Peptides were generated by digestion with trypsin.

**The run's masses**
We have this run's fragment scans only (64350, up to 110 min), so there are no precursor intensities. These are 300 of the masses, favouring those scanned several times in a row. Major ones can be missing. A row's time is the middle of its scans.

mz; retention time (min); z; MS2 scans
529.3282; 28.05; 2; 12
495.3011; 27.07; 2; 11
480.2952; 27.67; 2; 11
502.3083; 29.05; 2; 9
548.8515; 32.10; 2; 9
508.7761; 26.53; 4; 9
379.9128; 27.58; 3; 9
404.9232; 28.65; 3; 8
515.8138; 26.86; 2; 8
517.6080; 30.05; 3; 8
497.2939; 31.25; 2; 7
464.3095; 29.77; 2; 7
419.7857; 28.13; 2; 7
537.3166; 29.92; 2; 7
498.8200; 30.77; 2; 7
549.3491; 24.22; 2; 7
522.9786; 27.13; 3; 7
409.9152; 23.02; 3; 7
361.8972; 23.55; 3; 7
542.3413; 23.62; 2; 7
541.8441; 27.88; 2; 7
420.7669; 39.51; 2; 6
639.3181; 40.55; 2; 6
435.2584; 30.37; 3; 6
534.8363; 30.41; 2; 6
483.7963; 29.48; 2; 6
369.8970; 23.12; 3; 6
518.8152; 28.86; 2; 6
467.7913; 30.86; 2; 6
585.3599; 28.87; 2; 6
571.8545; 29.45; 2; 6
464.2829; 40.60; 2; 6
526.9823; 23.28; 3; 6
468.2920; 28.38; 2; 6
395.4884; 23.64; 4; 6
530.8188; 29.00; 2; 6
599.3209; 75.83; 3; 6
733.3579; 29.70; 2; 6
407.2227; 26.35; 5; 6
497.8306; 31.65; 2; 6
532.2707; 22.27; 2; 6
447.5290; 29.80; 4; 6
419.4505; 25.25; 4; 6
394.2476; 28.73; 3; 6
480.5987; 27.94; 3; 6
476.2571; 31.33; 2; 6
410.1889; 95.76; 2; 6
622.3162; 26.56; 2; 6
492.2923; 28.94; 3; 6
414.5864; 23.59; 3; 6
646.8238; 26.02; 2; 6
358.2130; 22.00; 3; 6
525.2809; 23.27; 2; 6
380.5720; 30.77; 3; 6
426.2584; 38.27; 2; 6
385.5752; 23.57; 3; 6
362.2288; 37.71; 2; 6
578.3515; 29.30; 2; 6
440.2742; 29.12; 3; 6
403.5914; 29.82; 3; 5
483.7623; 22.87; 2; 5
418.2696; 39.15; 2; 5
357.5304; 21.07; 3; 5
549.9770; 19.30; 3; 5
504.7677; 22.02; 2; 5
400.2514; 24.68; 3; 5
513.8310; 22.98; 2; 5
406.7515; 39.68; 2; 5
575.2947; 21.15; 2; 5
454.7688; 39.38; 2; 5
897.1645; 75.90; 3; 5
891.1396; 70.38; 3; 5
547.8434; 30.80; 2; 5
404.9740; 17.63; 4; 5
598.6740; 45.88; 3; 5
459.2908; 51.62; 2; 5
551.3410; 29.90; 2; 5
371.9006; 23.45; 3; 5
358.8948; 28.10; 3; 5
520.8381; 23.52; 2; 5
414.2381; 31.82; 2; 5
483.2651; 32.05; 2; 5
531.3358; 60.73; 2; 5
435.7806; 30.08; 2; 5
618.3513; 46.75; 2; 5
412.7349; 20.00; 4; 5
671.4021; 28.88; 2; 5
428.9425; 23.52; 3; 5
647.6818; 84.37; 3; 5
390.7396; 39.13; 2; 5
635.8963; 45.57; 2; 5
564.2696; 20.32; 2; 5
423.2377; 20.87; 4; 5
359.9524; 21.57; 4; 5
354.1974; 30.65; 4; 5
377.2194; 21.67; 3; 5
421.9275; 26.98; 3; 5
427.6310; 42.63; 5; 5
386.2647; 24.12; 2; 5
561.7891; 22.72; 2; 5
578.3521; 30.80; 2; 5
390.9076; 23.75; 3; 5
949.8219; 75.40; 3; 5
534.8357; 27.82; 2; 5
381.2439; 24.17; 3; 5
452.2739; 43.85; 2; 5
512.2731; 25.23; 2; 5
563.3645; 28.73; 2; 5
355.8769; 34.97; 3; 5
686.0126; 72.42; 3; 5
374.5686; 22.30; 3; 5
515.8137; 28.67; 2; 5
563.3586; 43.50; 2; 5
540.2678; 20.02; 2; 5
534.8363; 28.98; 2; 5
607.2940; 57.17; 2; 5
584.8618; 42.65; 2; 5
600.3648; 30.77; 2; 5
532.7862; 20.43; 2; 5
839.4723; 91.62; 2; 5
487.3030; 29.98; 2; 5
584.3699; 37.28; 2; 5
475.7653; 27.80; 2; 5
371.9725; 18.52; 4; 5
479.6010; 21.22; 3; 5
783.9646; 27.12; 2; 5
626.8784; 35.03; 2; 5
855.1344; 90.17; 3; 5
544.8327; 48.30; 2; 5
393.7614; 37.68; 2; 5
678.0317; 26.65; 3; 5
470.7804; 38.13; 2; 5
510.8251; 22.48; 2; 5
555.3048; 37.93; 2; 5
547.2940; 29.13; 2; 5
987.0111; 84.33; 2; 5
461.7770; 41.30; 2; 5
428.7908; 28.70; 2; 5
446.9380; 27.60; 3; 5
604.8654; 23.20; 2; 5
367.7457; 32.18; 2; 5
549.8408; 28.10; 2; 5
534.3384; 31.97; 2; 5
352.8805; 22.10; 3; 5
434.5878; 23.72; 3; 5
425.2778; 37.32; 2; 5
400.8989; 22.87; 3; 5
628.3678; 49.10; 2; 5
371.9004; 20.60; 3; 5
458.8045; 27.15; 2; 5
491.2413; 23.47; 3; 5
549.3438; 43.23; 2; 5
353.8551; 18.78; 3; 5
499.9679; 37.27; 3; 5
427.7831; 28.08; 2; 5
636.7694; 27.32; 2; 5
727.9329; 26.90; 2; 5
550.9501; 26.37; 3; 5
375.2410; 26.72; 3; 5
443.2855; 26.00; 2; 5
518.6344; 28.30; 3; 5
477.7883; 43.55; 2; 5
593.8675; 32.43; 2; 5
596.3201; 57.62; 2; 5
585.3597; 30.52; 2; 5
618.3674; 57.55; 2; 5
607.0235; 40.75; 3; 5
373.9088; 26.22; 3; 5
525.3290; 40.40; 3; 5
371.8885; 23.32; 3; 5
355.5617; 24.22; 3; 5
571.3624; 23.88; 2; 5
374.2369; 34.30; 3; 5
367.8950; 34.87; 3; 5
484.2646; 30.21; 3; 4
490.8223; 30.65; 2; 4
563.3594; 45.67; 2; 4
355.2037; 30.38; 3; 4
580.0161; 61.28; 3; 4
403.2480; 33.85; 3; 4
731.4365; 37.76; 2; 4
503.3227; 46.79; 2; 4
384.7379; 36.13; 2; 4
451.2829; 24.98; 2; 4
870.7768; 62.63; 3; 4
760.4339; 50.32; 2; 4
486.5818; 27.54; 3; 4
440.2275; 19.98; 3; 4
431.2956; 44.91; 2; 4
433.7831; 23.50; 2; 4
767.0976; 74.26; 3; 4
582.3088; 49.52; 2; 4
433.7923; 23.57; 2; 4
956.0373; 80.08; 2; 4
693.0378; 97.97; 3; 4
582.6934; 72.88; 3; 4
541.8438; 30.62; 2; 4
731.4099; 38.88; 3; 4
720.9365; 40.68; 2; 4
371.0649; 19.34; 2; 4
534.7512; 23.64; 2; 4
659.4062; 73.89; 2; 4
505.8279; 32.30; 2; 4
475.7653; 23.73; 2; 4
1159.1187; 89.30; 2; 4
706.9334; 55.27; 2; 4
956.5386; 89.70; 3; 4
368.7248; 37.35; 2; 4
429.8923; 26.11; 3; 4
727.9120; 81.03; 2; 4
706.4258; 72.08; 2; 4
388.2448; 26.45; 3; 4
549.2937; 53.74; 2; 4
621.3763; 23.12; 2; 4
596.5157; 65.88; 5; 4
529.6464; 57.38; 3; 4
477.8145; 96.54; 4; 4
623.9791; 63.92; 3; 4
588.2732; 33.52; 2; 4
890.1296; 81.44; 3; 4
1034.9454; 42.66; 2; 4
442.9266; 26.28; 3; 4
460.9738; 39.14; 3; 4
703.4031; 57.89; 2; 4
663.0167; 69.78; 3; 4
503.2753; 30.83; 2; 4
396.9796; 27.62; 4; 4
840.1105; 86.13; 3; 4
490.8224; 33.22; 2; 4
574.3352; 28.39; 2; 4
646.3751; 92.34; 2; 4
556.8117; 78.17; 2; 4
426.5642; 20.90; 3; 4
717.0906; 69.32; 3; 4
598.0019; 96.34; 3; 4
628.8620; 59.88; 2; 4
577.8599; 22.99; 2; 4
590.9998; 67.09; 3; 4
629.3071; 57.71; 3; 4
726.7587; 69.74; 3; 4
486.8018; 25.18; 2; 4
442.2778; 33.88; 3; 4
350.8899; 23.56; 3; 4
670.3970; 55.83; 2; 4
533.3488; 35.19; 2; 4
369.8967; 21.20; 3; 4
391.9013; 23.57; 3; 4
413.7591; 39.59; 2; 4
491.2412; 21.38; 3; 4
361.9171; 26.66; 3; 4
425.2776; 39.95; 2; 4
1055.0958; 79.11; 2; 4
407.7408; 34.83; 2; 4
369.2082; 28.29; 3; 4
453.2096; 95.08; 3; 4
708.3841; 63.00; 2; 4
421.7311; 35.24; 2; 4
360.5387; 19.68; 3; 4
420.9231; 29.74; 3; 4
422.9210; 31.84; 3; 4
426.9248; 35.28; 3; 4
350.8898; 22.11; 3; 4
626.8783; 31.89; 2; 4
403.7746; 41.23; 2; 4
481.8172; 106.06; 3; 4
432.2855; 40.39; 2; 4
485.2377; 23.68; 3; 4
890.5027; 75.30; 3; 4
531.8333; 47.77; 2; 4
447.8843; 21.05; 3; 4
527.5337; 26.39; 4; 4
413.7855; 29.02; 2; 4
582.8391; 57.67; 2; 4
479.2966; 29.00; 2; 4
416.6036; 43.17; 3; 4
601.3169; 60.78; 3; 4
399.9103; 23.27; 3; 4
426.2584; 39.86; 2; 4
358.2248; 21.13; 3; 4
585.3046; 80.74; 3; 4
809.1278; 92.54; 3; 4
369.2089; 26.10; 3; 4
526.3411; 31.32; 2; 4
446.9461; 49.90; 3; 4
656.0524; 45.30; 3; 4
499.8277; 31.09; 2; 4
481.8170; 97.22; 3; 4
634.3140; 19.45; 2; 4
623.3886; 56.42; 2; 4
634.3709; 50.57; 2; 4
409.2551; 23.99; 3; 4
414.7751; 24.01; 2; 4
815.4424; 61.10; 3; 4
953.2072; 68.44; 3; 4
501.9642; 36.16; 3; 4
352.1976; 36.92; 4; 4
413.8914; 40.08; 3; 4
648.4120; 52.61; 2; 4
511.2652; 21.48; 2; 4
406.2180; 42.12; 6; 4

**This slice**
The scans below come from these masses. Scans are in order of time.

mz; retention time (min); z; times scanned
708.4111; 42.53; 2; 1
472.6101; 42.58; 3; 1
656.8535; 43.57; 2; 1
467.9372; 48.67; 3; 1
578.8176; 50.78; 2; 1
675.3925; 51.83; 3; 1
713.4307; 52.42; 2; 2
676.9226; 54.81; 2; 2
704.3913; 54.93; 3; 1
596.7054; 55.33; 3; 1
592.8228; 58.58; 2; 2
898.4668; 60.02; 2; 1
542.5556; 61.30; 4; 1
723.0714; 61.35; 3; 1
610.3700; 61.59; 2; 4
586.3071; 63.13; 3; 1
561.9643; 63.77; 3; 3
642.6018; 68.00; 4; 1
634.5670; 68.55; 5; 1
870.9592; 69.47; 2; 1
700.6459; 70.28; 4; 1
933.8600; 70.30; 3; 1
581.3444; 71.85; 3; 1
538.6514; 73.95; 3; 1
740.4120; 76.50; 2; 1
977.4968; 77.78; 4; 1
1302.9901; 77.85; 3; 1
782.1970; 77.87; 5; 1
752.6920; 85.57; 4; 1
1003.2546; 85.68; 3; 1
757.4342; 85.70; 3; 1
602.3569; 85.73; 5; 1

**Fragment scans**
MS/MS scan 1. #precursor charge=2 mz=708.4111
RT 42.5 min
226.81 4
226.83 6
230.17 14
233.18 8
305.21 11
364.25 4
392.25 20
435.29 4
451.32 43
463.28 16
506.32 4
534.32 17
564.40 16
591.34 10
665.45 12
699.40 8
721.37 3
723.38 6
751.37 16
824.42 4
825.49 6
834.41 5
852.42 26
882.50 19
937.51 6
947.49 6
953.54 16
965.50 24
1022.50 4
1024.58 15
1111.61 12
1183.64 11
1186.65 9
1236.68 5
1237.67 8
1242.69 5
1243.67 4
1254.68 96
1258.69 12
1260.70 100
Candidate: [TMTpro]-SAAGC[Carbamidomethyl]TIK[TMTpro] (99%)
Annotation: intact tag at 305.21, a1 at 364.25, b1 at 392.25, a2 at 435.29, y1 at 451.32, b2 at 463.28, a3 at 506.32, b3 at 534.32, y2 at 564.40, b4 at 591.34, y3 at 665.45, prec-H2O++ at 699.40, a5 at 723.38, b5 at 751.37, a6 at 824.42, y4 at 825.49, b6-H2O at 834.41, b6 at 852.42, y5 at 882.50, a7 at 937.51, b7-H2O at 947.49, y6 at 953.54, b7 at 965.50, y7 at 1024.58

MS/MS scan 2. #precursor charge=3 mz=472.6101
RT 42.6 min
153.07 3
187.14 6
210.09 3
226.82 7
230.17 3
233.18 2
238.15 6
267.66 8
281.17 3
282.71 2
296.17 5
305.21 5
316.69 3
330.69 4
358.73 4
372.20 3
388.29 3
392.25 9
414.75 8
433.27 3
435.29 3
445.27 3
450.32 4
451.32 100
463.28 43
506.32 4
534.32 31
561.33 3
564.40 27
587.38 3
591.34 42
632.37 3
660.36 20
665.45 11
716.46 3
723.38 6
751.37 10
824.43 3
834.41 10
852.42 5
Same neutral mass as scan 1, in a different charge state and at about the same time. The peaks in common include that scan's b2, b3, b4, b5, b6, y1, y2 and y3.
Candidate: [TMTpro]-SAAGC[Carbamidomethyl]TIK[TMTpro] (99%)
Annotation: y2++ at 282.71, intact tag at 305.21, b1 at 392.25, a2 at 435.29, b2-H2O at 445.27, y1 at 451.32, b2 at 463.28, a3 at 506.32, b3 at 534.32, y2 at 564.40, b4 at 591.34, y3 at 665.45, a5 at 723.38, b5 at 751.37, a6 at 824.43, b6-H2O at 834.41, b6 at 852.42

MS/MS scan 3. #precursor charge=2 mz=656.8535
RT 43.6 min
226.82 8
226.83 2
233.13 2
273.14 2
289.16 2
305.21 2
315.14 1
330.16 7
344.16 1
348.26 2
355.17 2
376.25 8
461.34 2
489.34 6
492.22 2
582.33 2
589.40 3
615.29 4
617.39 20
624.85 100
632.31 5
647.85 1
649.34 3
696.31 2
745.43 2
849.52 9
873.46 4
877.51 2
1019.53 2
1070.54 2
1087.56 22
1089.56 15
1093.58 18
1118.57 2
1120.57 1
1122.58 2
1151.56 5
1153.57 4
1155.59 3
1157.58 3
Candidate: [TMTpro]-ALQPYM[Oxidation]GGR (99%)
Annotation: y3 at 289.16, intact tag at 305.21, a1 at 348.26, b1 at 376.25, a2 at 461.34, b2 at 489.34, a3 at 589.40, b3 at 617.39, prec-CH4SO++ at 624.85, y6-CH4SO at 632.31, prec-H2O++ at 647.85, y6 at 696.31, a5 at 849.52, y8-CH4SO at 873.46, b5 at 877.51, b8-H2O at 1120.57

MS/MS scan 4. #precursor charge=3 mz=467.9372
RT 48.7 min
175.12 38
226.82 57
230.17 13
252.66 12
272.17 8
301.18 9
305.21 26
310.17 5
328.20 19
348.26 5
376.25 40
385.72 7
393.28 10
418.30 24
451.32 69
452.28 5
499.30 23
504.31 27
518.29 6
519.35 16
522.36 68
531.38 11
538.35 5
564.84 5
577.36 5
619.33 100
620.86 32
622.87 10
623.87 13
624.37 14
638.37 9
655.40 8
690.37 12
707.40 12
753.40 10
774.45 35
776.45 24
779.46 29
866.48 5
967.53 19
Candidate: not identified

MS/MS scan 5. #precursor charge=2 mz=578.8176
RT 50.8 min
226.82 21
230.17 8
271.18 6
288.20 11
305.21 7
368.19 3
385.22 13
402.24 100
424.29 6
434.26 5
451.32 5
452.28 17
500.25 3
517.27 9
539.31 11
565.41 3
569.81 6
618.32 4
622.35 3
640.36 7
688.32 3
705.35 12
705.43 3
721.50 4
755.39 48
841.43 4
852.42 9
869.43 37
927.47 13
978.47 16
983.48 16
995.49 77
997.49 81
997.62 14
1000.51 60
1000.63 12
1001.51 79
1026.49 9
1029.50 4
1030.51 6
Candidate: [TMTpro]-FSTDNLR (99%)
Annotation: y2-NH3 at 271.18, y2 at 288.20, intact tag at 305.21, y3-NH3 at 385.22, y3 at 402.24, a1 at 424.29, b1 at 452.28, y4-NH3 at 500.25, y4 at 517.27, b2 at 539.31, prec-H2O++ at 569.81, y5 at 618.32, b3-H2O at 622.35, b3 at 640.36, y6-NH3 at 688.32, y6 at 705.35, b4 at 755.39, a5 at 841.43, b5 at 869.43

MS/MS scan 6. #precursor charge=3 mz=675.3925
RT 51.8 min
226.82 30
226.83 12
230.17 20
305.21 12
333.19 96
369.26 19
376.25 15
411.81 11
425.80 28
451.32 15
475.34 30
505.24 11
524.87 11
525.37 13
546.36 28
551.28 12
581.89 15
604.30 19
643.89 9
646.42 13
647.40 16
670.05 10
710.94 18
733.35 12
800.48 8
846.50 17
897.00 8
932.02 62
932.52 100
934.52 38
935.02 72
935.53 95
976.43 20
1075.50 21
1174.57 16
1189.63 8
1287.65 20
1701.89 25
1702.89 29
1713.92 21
Candidate: [TMTpro]-K[TMTpro]IVVNEEVGDTGR (99%)
Annotation: intact tag at 305.21, y3 at 333.19, b1++ at 369.26, b2++ at 425.80, b3++ at 475.34, y5 at 505.24, b4++ at 524.87, b4++ M+1 at 525.37, b5++ at 581.89, y6 at 604.30, b6++ at 646.42, b7++ at 710.94, y7 at 733.35, b10++ at 846.50, y9 at 976.43, y10 at 1075.50, y11 at 1174.57, y12 at 1287.65

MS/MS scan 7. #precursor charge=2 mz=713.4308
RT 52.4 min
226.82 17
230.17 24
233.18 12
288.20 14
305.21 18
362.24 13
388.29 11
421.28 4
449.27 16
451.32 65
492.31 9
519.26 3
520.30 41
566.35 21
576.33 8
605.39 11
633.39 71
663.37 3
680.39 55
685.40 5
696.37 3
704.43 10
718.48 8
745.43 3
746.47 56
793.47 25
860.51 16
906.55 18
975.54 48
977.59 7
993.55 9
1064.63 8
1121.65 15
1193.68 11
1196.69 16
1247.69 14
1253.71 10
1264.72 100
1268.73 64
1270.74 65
Candidate: [TMTpro]-GSALINDK[TMTpro] (99%)
Annotation: intact tag at 305.21, b1 at 362.24, a2 at 421.28, b2 at 449.27, y1 at 451.32, a3 at 492.31, b3 at 520.30, y2 at 566.35, a4 at 605.39, b4 at 633.39, y3-NH3 at 663.37, y3 at 680.39, prec-H2O++ at 704.43, a5 at 718.48, b5 at 746.47, y4 at 793.47, b6 at 860.51, y5 at 906.55, b7 at 975.54, y6 at 977.59, y7 at 1064.63

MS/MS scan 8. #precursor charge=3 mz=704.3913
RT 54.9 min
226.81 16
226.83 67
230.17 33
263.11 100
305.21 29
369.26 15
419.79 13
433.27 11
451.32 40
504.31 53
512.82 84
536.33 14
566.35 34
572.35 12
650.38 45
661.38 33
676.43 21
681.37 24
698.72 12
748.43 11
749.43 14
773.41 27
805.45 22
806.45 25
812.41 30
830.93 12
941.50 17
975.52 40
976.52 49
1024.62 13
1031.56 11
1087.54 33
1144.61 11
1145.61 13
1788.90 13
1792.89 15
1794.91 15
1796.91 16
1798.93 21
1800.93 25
Candidate: [TMTpro]-K[TMTpro]TADFQMDDK[TMTpro] (99%)
Annotation: intact tag at 305.21, b1++ at 369.26, b2++ at 419.79, y1 at 451.32, b4-NH3++ at 504.31, b4++ at 512.82, y2 at 566.35, b6++ at 650.38, y3 at 681.37, prec-NH3+++ at 698.72, b8++ at 773.41, y4 at 812.41, b9++ at 830.93, b4 at 1024.62, y6 at 1087.54

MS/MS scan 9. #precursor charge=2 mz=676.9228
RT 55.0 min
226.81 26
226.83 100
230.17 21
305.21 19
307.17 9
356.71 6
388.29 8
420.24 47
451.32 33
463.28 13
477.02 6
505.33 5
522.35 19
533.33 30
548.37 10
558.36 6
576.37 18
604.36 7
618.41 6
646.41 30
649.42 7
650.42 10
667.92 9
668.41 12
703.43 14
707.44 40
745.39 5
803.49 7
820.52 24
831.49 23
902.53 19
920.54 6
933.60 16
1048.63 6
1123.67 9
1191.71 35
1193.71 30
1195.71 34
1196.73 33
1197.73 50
Candidate: [TMTpro]-DIIGQAK[TMTpro] (99%)
Annotation: intact tag at 305.21, b1 at 420.24, y1 at 451.32, a2 at 505.33, y2 at 522.35, b2 at 533.33, a3 at 618.41, b3 at 646.41, y3 at 650.42, prec-H2O++ at 667.92, prec-NH3++ at 668.41, b4 at 703.43, y4 at 707.44, y5-NH3 at 803.49, y5 at 820.52, b5 at 831.49, b6 at 902.53, y6 at 933.60

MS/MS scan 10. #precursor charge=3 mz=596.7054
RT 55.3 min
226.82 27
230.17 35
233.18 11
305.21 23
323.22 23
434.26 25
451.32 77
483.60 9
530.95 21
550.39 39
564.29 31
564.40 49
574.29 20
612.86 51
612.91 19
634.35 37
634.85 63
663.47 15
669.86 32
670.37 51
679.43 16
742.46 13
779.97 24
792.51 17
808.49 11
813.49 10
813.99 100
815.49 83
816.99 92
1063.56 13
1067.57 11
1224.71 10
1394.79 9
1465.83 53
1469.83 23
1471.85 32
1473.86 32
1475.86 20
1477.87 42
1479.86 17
Candidate: [TMTpro]-GSDK[TMTpro]LDIK[TMTpro] (99%)
Annotation: intact tag at 305.21, y1 at 451.32, b3 at 564.29, y2 at 564.40, b6++ at 612.86, y5++ at 612.91, y3 at 679.43, y4 at 792.51, b6 at 1224.71

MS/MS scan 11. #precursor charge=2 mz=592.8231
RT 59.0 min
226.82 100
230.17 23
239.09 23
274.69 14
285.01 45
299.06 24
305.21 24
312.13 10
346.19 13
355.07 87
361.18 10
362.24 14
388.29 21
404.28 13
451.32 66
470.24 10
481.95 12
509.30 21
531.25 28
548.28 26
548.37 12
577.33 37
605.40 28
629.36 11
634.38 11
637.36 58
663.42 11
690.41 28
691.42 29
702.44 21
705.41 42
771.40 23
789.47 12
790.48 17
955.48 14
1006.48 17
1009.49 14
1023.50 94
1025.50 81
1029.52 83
Candidate: [TMTpro]-GFQPFER (85%)
Annotation: intact tag at 305.21, b1 at 362.24, b2 at 509.30, y4-NH3 at 531.25, y4 at 548.28, b3 at 637.36

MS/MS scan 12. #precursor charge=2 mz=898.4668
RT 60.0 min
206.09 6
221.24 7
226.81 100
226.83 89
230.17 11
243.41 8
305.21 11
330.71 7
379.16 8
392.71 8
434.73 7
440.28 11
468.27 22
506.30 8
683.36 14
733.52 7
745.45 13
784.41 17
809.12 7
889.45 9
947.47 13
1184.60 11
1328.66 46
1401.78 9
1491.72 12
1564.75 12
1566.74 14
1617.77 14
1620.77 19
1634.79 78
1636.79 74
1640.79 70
Candidate: [TMTpro]-YGSATYQSQFLAR (99%)
Annotation: intact tag at 305.21, internal-YQS at 379.16, a1 at 440.28, b1 at 468.27, y4 at 506.30, b4 at 683.36, b5 at 784.41, prec-H2O++ at 889.45, b6 at 947.47, y10 at 1184.60, y12 at 1328.66

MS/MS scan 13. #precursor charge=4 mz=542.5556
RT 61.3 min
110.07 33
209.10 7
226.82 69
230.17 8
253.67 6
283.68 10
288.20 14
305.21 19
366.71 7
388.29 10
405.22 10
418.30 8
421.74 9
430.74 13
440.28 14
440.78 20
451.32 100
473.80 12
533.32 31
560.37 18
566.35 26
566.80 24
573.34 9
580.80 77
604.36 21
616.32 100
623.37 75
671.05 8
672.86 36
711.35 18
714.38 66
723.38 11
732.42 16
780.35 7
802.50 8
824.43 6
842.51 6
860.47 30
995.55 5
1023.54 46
Candidate: [TMTpro]-LDAQQYHALTVGDK[TMTpro] (99%)
Annotation: Imm-H at 110.07, internal-HA at 209.10, y2++ at 283.68, intact tag at 305.21, b1 at 418.30, y1 at 451.32, b2 at 533.32, y2 at 566.35, b7++ at 580.80, b3 at 604.36, b8++ at 616.32, y3 at 623.37, b9++ at 672.86, b10-H2O++ at 714.38, b10++ at 723.38, b4 at 732.42, b5 at 860.47, a6 at 995.55, b6 at 1023.54

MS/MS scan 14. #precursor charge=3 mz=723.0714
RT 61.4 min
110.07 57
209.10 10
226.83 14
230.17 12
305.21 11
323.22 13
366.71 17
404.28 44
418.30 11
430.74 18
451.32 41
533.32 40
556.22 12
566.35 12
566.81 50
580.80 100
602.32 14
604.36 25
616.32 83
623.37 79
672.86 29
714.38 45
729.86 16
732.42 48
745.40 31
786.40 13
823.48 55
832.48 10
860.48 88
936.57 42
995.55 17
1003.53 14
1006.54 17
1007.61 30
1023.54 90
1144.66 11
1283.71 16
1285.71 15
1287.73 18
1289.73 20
Same neutral mass as scan 13, at another charge and at about the same time. Recurring here: scan 13's b5, b6, b7++, b8++, b9++, y1, y2 and y3.
Candidate: [TMTpro]-LDAQQYHALTVGDK[TMTpro] (99%)
Annotation: Imm-H at 110.07, internal-HA at 209.10, intact tag at 305.21, b1 at 418.30, y1 at 451.32, b2 at 533.32, y2 at 566.35, b7++ at 580.80, b3 at 604.36, b8++ at 616.32, y3 at 623.37, b9++ at 672.86, b10-H2O++ at 714.38, b4 at 732.42, y5 at 823.48, a5 at 832.48, b5 at 860.48, y6 at 936.57, a6 at 995.55, y7 at 1007.61, b6 at 1023.54, y8 at 1144.66

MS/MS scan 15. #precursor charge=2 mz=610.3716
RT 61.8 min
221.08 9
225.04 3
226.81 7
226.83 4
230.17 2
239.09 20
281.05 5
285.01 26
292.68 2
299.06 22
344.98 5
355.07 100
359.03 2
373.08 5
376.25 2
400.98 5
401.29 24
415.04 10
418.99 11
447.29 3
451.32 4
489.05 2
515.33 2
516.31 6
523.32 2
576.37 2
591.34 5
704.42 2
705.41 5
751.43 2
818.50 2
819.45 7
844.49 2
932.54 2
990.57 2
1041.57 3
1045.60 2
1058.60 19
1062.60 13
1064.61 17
Candidate: [TMTpro]-AGSALN[Deamidated]LIR (60%)
Annotation: b1 at 376.25, y3 at 401.29, y4 at 516.31, b4 at 591.34, b5 at 704.42, b6 at 819.45, y8 at 844.49, b7 at 932.54

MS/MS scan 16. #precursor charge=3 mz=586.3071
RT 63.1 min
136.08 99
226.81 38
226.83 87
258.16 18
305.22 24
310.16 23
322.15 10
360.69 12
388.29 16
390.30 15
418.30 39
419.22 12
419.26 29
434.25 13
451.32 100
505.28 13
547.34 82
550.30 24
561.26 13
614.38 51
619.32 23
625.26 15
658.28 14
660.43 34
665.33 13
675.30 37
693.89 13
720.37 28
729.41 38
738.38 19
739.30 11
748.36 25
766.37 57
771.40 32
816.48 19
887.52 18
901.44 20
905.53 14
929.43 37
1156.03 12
Candidate: [TMTpro]-IEISSALNSTDM[Oxidation]R (99%)
Annotation: y2-CH4SO at 258.16, intact tag at 305.22, y2 at 322.15, a1 at 390.30, b1 at 418.30, b2 at 547.34, y5 at 625.26, b3 at 660.43, y6-CH4SO at 675.30, y6 at 739.30, b5-H2O at 816.48, b6-H2O at 887.52, b6 at 905.53

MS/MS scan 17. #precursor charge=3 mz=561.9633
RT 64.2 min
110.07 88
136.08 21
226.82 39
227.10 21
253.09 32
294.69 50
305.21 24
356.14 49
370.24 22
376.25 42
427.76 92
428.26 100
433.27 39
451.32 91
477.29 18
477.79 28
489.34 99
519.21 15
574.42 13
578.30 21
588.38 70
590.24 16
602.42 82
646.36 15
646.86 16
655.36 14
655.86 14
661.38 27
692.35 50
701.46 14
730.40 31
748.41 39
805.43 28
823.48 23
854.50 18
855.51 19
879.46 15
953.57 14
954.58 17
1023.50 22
Candidate: [TMTpro]-QEVSMLNFQQR (99%)
Annotation: intact tag at 305.21, b1 at 433.27, y4 at 578.30, b3 at 661.38, y5 at 692.35, b4-H2O at 730.40, b4 at 748.41, y6 at 805.43, b5 at 879.46, y8 at 1023.50
Probable second peptide in the scan: [TMTpro]-ALIHDVPEEYAIHK[TMTpro] [z=4] - y1 at 451.32, b2 at 489.34, y2 at 588.38, b3 at 602.42, y3 at 701.46, b5 at 854.50, b6 at 953.57

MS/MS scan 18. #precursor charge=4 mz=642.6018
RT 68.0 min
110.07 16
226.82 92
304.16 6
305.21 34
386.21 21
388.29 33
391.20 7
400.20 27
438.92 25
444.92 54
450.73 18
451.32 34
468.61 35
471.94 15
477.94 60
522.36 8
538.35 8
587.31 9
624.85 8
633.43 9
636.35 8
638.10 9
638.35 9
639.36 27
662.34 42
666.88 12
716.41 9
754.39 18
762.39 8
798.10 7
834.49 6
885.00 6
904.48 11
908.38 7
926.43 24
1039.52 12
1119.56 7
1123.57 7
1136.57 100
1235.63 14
Candidate: [TMTpro]-QNDHTK[TMTpro]VPLGDDAFVFR (99%)
Annotation: Imm-H at 110.07, intact tag at 305.21, b4-H2O++ at 391.20, b4++ at 400.20, b6+++ at 444.92, b5++ at 450.73, b7+++ at 477.94, internal-TK[TMTpro]V at 633.43, prec-H2O++++ at 638.10, prec-NH3++++ at 638.35, y5 at 639.36, b3 at 662.34, b6++ at 666.88, b7++ at 716.41, y6 at 754.39, y13++ at 885.00, y8 at 926.43, y9 at 1039.52, y10 at 1136.57, y11 at 1235.63

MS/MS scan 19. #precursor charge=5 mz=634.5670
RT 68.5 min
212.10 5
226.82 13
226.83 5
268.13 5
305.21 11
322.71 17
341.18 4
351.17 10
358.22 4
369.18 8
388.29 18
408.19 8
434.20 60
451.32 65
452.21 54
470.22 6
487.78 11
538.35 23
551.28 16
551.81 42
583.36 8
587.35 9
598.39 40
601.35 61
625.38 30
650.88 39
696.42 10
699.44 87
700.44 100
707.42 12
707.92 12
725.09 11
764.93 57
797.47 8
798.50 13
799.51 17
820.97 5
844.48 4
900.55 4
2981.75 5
Candidate: [TMTpro]-DREGIVQVVLDPNK[TMTpro]AETASSK[TMTpro] (99%)
Annotation: intact tag at 305.21, y1 at 451.32, b6++ at 487.78, y2 at 538.35, b7++ at 551.81, b8++ at 601.35, y3 at 625.38, b9++ at 650.88, y4 at 696.42, b10++ at 707.42, b10++ M+1 at 707.92, b11++ at 764.93, y5 at 797.47, y10++ at 820.97, internal-PNK[TMTpro]AE at 844.48

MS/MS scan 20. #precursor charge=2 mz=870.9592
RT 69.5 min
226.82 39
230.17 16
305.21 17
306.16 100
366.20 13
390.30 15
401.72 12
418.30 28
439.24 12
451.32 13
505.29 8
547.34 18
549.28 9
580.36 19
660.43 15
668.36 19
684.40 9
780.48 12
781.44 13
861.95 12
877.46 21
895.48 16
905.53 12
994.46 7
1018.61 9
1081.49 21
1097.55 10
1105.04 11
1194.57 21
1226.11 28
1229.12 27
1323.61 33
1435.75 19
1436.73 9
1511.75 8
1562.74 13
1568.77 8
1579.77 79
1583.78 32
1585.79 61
Against scan 16, the neutral mass is about 16.00 Da lighter. The peaks in common include scan 16's b1, b2, b3 and b6. Moved by the same mass: that scan's y2 to 306.16.
Candidate: [TMTpro]-IEISSALNSTDMR (99%)
Annotation: intact tag at 305.21, y2 at 306.16, a1 at 390.30, b1 at 418.30, b2 at 547.34, b3 at 660.43, prec-H2O++ at 861.95, b6 at 905.53, y9 at 994.46, b7 at 1018.61, y10 at 1081.49, y11 at 1194.57, y12 at 1323.61, b11 at 1435.75

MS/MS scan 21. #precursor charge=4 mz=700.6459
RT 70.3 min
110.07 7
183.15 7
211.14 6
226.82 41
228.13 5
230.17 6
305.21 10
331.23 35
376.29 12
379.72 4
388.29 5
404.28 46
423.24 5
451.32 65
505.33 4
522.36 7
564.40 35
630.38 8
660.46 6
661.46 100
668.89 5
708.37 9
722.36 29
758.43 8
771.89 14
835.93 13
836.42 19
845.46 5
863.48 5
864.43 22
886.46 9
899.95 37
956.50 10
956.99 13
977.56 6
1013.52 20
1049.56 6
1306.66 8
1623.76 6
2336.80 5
Candidate: [TMTpro]-VPEQYQQEHVQGAINIPLK[TMTpro] (99%)
Annotation: Imm-H at 110.07, internal-IP-CO at 183.15, internal-IP at 211.14, internal-VQ at 228.13, intact tag at 305.21, y3++ at 331.23, a1 at 376.29, b1 at 404.28, y1 at 451.32, y2 at 564.40, b3 at 630.38, y3 at 661.46, b9++ at 722.36, b4 at 758.43, b10++ at 771.89, b11++ at 835.93, b11++ M+1 at 836.42, b12++ at 864.43, b13++ at 899.95, b14++ at 956.50, b14++ M+1 at 956.99, b15++ at 1013.52, b6 at 1049.56, b8 at 1306.66

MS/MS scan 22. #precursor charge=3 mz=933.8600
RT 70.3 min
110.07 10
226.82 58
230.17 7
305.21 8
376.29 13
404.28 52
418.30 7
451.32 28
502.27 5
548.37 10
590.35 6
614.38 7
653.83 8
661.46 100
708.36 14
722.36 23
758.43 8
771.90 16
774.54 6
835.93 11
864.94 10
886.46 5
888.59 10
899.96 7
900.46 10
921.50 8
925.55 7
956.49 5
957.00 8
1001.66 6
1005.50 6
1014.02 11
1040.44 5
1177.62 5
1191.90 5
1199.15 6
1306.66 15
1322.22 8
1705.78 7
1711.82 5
Same neutral mass as scan 21, in a different charge state and at about the same time. Shared peaks include that scan's b8, b9++, b10++, b11++, b13++, b14++, y1 and y3.
Candidate: [TMTpro]-VPEQYQQEHVQGAINIPLK[TMTpro] (99%)
Annotation: Imm-H at 110.07, intact tag at 305.21, a1 at 376.29, b1 at 404.28, y1 at 451.32, y3 at 661.46, b9++ at 722.36, b4 at 758.43, b10++ at 771.90, y4 at 774.54, b11++ at 835.93, y5 at 888.59, b13++ at 899.96, b13++ M+1 at 900.46, b5 at 921.50, b14++ at 956.49, b14++ M+1 at 957.00, y6 at 1001.66, b7 at 1177.62, b8 at 1306.66

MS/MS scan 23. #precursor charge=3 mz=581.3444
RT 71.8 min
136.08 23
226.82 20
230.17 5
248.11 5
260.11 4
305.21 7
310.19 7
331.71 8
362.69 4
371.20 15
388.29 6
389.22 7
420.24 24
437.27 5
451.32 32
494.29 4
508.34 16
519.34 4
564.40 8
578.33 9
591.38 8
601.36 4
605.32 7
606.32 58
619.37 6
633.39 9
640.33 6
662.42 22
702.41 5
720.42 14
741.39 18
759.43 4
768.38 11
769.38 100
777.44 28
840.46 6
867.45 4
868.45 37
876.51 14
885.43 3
Candidate: [TMTpro]-TLNSLSEELK[TMTpro] (90%)
Annotation: intact tag at 305.21, y1 at 451.32, b2 at 519.34, y2 at 564.40, b3 at 633.39, b4-H2O at 702.41, b4 at 720.42

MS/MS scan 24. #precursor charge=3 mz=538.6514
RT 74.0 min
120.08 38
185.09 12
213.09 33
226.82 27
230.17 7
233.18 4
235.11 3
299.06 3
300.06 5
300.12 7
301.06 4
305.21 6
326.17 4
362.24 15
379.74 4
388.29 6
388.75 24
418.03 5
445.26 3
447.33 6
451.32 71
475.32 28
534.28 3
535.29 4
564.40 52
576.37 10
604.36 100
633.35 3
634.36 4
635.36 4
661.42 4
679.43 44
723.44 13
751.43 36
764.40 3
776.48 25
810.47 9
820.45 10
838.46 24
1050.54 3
Candidate: [TMTpro]-GLEFSPDLK[TMTpro] (99%)
Annotation: Imm-F at 120.08, internal-SP at 185.09, internal-PD at 213.09, internal-FS at 235.11, internal-SPD at 300.12, intact tag at 305.21, internal-PDL at 326.17, b1 at 362.24, y4-H2O++ at 379.74, y4++ at 388.75, a2 at 447.33, y1 at 451.32, b2 at 475.32, y2 at 564.40, a3 at 576.37, b3 at 604.36, y3-H2O at 661.42, y3 at 679.43, a4 at 723.44, b4 at 751.43, y4 at 776.48, a5 at 810.47, b5-H2O at 820.45, b5 at 838.46, b7 at 1050.54

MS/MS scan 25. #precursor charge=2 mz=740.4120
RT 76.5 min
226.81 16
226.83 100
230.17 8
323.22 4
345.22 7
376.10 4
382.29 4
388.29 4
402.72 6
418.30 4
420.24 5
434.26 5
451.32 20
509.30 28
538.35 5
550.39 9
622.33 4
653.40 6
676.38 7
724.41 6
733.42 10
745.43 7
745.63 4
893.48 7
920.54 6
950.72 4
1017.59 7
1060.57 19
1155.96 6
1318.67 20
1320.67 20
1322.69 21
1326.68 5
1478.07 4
Candidate: [TMTpro]-DMALSALEIGR (90%)
Annotation: y3 at 345.22, b1 at 420.24, b3 at 622.33, y7 at 745.43, b6 at 893.48, y10 at 1060.57

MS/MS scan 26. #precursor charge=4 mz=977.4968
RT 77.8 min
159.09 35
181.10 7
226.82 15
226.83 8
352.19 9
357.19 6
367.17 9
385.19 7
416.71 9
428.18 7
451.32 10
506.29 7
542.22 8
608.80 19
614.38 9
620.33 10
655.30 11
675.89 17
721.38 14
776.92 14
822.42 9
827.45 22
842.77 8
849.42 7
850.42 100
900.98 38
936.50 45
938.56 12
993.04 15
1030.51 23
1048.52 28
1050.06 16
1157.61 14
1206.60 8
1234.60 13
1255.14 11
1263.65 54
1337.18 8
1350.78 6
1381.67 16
Candidate: [TMTpro]-SNNTEPTWFPDSQNLAFTSDQAGRPQVYK[TMTpro] (99%)
Annotation: Imm-W at 159.09, internal-PTW-H2O at 367.17, internal-PTW at 385.19, internal-PDSQ at 428.18, y1 at 451.32, b2 at 506.29, internal-PDSQN at 542.22, y2 at 614.38, b3 at 620.33, internal-PDSQNL at 655.30, y9++ at 675.89, b4 at 721.38, y11++ at 776.92, a5 at 822.42, y12++ at 827.45, y20+++ at 842.77, b5 at 850.42, y13++ at 900.98, y14++ at 936.50, y5 at 938.56, y15++ at 993.04, b7-H2O at 1030.51, b7 at 1048.52, y16++ at 1050.06, y18++ at 1157.61, y19-NH3++ at 1206.60, b8 at 1234.60, y20-NH3++ at 1255.14, y20++ at 1263.65, y21++ at 1337.18, y9 at 1350.78, b9 at 1381.67

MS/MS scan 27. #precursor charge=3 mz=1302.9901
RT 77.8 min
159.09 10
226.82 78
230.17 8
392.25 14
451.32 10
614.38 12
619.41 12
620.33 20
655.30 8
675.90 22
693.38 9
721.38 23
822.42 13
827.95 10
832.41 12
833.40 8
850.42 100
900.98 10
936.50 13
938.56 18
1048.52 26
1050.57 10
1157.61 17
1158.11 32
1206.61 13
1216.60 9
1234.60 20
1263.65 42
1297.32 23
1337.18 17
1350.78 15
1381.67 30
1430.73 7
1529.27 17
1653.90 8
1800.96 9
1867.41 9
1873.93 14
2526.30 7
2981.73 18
The same neutral mass as scan 26, in a different charge state and at about the same time. Shared peaks include scan 26's y5, y9, y9++, y13++, y14++, y18++, y20++ and y21++.
Candidate: [TMTpro]-SNNTEPTWFPDSQNLAFTSDQAGRPQVYK[TMTpro] (99%)
Annotation: Imm-W at 159.09, b1 at 392.25, y1 at 451.32, y2 at 614.38, b3 at 620.33, internal-PDSQNL at 655.30, y9++ at 675.90, a4 at 693.38, b4 at 721.38, a5 at 822.42, b5-H2O at 832.41, b5-NH3 at 833.40, b5 at 850.42, y13++ at 900.98, y14++ at 936.50, y5 at 938.56, b7 at 1048.52, y18++ at 1157.61, y18++ M+1 at 1158.11, y19-NH3++ at 1206.61, b8-H2O at 1216.60, b8 at 1234.60, y20++ at 1263.65, prec-NH3+++ at 1297.32, y21++ at 1337.18, y9 at 1350.78, b9 at 1381.67, y24++ at 1529.27, y12 at 1653.90, y13 at 1800.96, y20 at 2526.30

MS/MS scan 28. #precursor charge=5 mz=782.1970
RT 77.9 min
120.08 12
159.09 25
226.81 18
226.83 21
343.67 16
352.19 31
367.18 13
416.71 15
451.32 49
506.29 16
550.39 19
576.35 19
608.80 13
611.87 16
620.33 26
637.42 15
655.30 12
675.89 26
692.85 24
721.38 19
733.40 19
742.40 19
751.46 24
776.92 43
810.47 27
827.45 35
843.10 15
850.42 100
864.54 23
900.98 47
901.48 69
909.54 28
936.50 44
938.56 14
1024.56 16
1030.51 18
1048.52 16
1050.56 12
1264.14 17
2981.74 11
Same neutral mass as scan 27, at another charge and at about the same time. The peaks in common include that scan's b4, b5, b7, y1, y5, y9++, y13++ and y14++.
Candidate: [TMTpro]-SNNTEPTWFPDSQNLAFTSDQAGRPQVYK[TMTpro] (95%)
Annotation: Imm-F at 120.08, Imm-W at 159.09, y1 at 451.32, b2 at 506.29, y7++ at 576.35, y8++ at 611.87, b3 at 620.33, internal-PDSQNL at 655.30, y9++ at 675.89, b4 at 721.38, y10++ at 733.40, y11++ at 776.92, y12++ at 827.45, b5 at 850.42, y13++ at 900.98, y13++ M+1 at 901.48, y14++ at 936.50, y5 at 938.56, b7-H2O at 1030.51, b7 at 1048.52

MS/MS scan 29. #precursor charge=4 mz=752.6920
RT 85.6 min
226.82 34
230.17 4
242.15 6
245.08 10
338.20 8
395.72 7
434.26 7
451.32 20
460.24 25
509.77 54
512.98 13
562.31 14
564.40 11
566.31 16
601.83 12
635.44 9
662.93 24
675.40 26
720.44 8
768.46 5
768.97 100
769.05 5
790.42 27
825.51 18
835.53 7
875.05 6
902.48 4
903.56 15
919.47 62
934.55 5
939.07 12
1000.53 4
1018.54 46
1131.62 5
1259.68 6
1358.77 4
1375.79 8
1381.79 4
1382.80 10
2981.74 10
Candidate: [TMTpro]-EAGIDEVIAGVLPDGK[TMTpro]AEAIK[TMTpro] (99%)
Annotation: internal-AGI at 242.15, internal-DE at 245.08, b1 at 434.26, y1 at 451.32, y9+++ at 512.98, b3 at 562.31, y2 at 564.40, y3 at 635.44, y7++ at 662.93, b4 at 675.40, y8++ at 720.44, y9++ at 768.97, b5 at 790.42, y10++ at 825.51, y5 at 835.53, y11++ at 875.05, internal-PDGK[TMTpro]AE at 902.48, y12++ at 903.56, b6 at 919.47, y13++ at 939.07, b7-H2O at 1000.53, b7 at 1018.54, b8 at 1131.62, b10 at 1259.68

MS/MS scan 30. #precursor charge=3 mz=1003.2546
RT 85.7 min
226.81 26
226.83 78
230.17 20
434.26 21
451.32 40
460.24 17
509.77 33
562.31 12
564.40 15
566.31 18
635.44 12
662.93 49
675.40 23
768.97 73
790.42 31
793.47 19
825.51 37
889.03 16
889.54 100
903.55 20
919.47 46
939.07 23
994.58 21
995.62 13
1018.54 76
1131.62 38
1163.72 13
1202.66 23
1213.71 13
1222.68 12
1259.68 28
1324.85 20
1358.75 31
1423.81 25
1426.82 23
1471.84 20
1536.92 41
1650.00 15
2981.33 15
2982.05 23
Same neutral mass as scan 29, in a different charge state and at about the same time. Recurring here: that scan's y1, y2, y3, y7++, y9++, y10++, y12++ and y13++.
Candidate: [TMTpro]-EAGIDEVIAGVLPDGK[TMTpro]AEAIK[TMTpro] (99%)
Annotation: b1 at 434.26, y1 at 451.32, b3 at 562.31, y2 at 564.40, y3 at 635.44, y7++ at 662.93, b4 at 675.40, y9++ at 768.97, b5 at 790.42, y10++ at 825.51, y12++ at 903.55, b6 at 919.47, y13++ at 939.07, y14++ at 995.62, b7 at 1018.54, b8 at 1131.62, b9 at 1202.66, b19++ at 1222.68, b10 at 1259.68, y7 at 1324.85, b11 at 1358.75, b12 at 1471.84, y9 at 1536.92, y10 at 1650.00

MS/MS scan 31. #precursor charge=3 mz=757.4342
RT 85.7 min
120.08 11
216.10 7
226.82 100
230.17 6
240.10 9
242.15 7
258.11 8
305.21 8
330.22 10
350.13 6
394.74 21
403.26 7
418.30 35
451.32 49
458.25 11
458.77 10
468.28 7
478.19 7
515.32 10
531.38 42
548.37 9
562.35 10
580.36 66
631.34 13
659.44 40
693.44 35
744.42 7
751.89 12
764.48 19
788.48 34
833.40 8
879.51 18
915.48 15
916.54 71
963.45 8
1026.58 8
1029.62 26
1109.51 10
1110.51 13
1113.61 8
Candidate: [TMTpro]-ILQEQIQSFDALEK[TMTpro] (99%)
Annotation: Imm-F at 120.08, internal-QS at 216.10, internal-QE-H2O at 240.10, internal-LQ at 242.15, internal-QE at 258.11, intact tag at 305.21, internal-SFD at 350.13, b1 at 418.30, y1 at 451.32, internal-QSFD at 478.19, b2 at 531.38, y2-H2O at 562.35, y2 at 580.36, b3 at 659.44, y3 at 693.44, y4 at 764.48, b4 at 788.48, y5 at 879.51, b5 at 916.54, y6 at 1026.58, b6 at 1029.62, y7 at 1113.61

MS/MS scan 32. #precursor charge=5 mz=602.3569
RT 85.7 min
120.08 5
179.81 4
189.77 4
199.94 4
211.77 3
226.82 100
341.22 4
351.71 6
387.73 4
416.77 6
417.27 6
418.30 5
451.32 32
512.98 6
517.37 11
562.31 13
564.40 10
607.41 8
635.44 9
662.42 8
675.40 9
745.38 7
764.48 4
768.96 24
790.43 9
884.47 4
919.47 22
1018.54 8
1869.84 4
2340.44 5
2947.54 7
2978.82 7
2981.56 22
Same neutral mass as scan 30, in a different charge state and at about the same time. The peaks in common include scan 30's b4, b5, b6, b7, y1, y2, y3 and y9++.
Candidate: [TMTpro]-EAGIDEVIAGVLPDGK[TMTpro]AEAIK[TMTpro] (99%)
Annotation: internal-VIAG at 341.22, y1 at 451.32, y9+++ at 512.98, b3 at 562.31, y2 at 564.40, y3 at 635.44, b4 at 675.40, y4 at 764.48, y9++ at 768.96, b5 at 790.43, b6 at 919.47, b7 at 1018.54

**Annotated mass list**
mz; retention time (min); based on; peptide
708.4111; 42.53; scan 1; [TMTpro]-SAAGC[Carbamidomethyl]TIK[TMTpro]
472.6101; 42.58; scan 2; [TMTpro]-SAAGC[Carbamidomethyl]TIK[TMTpro]
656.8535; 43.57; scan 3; [TMTpro]-ALQPYM[Oxidation]GGR
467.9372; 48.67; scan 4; unlabelled
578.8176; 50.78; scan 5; [TMTpro]-FSTDNLR
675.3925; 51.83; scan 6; [TMTpro]-K[TMTpro]IVVNEEVGDTGR
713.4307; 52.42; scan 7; [TMTpro]-GSALINDK[TMTpro]
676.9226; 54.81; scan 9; [TMTpro]-DIIGQAK[TMTpro]
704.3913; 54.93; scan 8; [TMTpro]-K[TMTpro]TADFQMDDK[TMTpro]
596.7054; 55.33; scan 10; [TMTpro]-GSDK[TMTpro]LDIK[TMTpro]
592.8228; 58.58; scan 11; [TMTpro]-GFQPFER
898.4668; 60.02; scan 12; [TMTpro]-YGSATYQSQFLAR
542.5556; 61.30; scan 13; [TMTpro]-LDAQQYHALTVGDK[TMTpro]
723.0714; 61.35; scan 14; [TMTpro]-LDAQQYHALTVGDK[TMTpro]
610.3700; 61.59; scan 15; [TMTpro]-AGSALN[Deamidated]LIR (uncertain)
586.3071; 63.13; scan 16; [TMTpro]-IEISSALNSTDM[Oxidation]R
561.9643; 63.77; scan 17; [TMTpro]-QEVSMLNFQQR
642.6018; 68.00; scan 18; [TMTpro]-QNDHTK[TMTpro]VPLGDDAFVFR
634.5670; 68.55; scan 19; [TMTpro]-DREGIVQVVLDPNK[TMTpro]AETASSK[TMTpro]
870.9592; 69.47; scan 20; [TMTpro]-IEISSALNSTDMR
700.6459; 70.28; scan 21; [TMTpro]-VPEQYQQEHVQGAINIPLK[TMTpro]
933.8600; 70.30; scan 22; [TMTpro]-VPEQYQQEHVQGAINIPLK[TMTpro]
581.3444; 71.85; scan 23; [TMTpro]-TLNSLSEELK[TMTpro]
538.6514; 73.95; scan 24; [TMTpro]-GLEFSPDLK[TMTpro]
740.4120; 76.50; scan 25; [TMTpro]-DMALSALEIGR
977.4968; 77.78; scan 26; [TMTpro]-SNNTEPTWFPDSQNLAFTSDQAGRPQVYK[TMTpro]
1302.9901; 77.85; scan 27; [TMTpro]-SNNTEPTWFPDSQNLAFTSDQAGRPQVYK[TMTpro]
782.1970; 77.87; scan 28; [TMTpro]-SNNTEPTWFPDSQNLAFTSDQAGRPQVYK[TMTpro]
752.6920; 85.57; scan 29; [TMTpro]-EAGIDEVIAGVLPDGK[TMTpro]AEAIK[TMTpro]
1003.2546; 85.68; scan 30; [TMTpro]-EAGIDEVIAGVLPDGK[TMTpro]AEAIK[TMTpro]
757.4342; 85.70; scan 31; [TMTpro]-ILQEQIQSFDALEK[TMTpro]
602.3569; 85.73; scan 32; [TMTpro]-EAGIDEVIAGVLPDGK[TMTpro]AEAIK[TMTpro]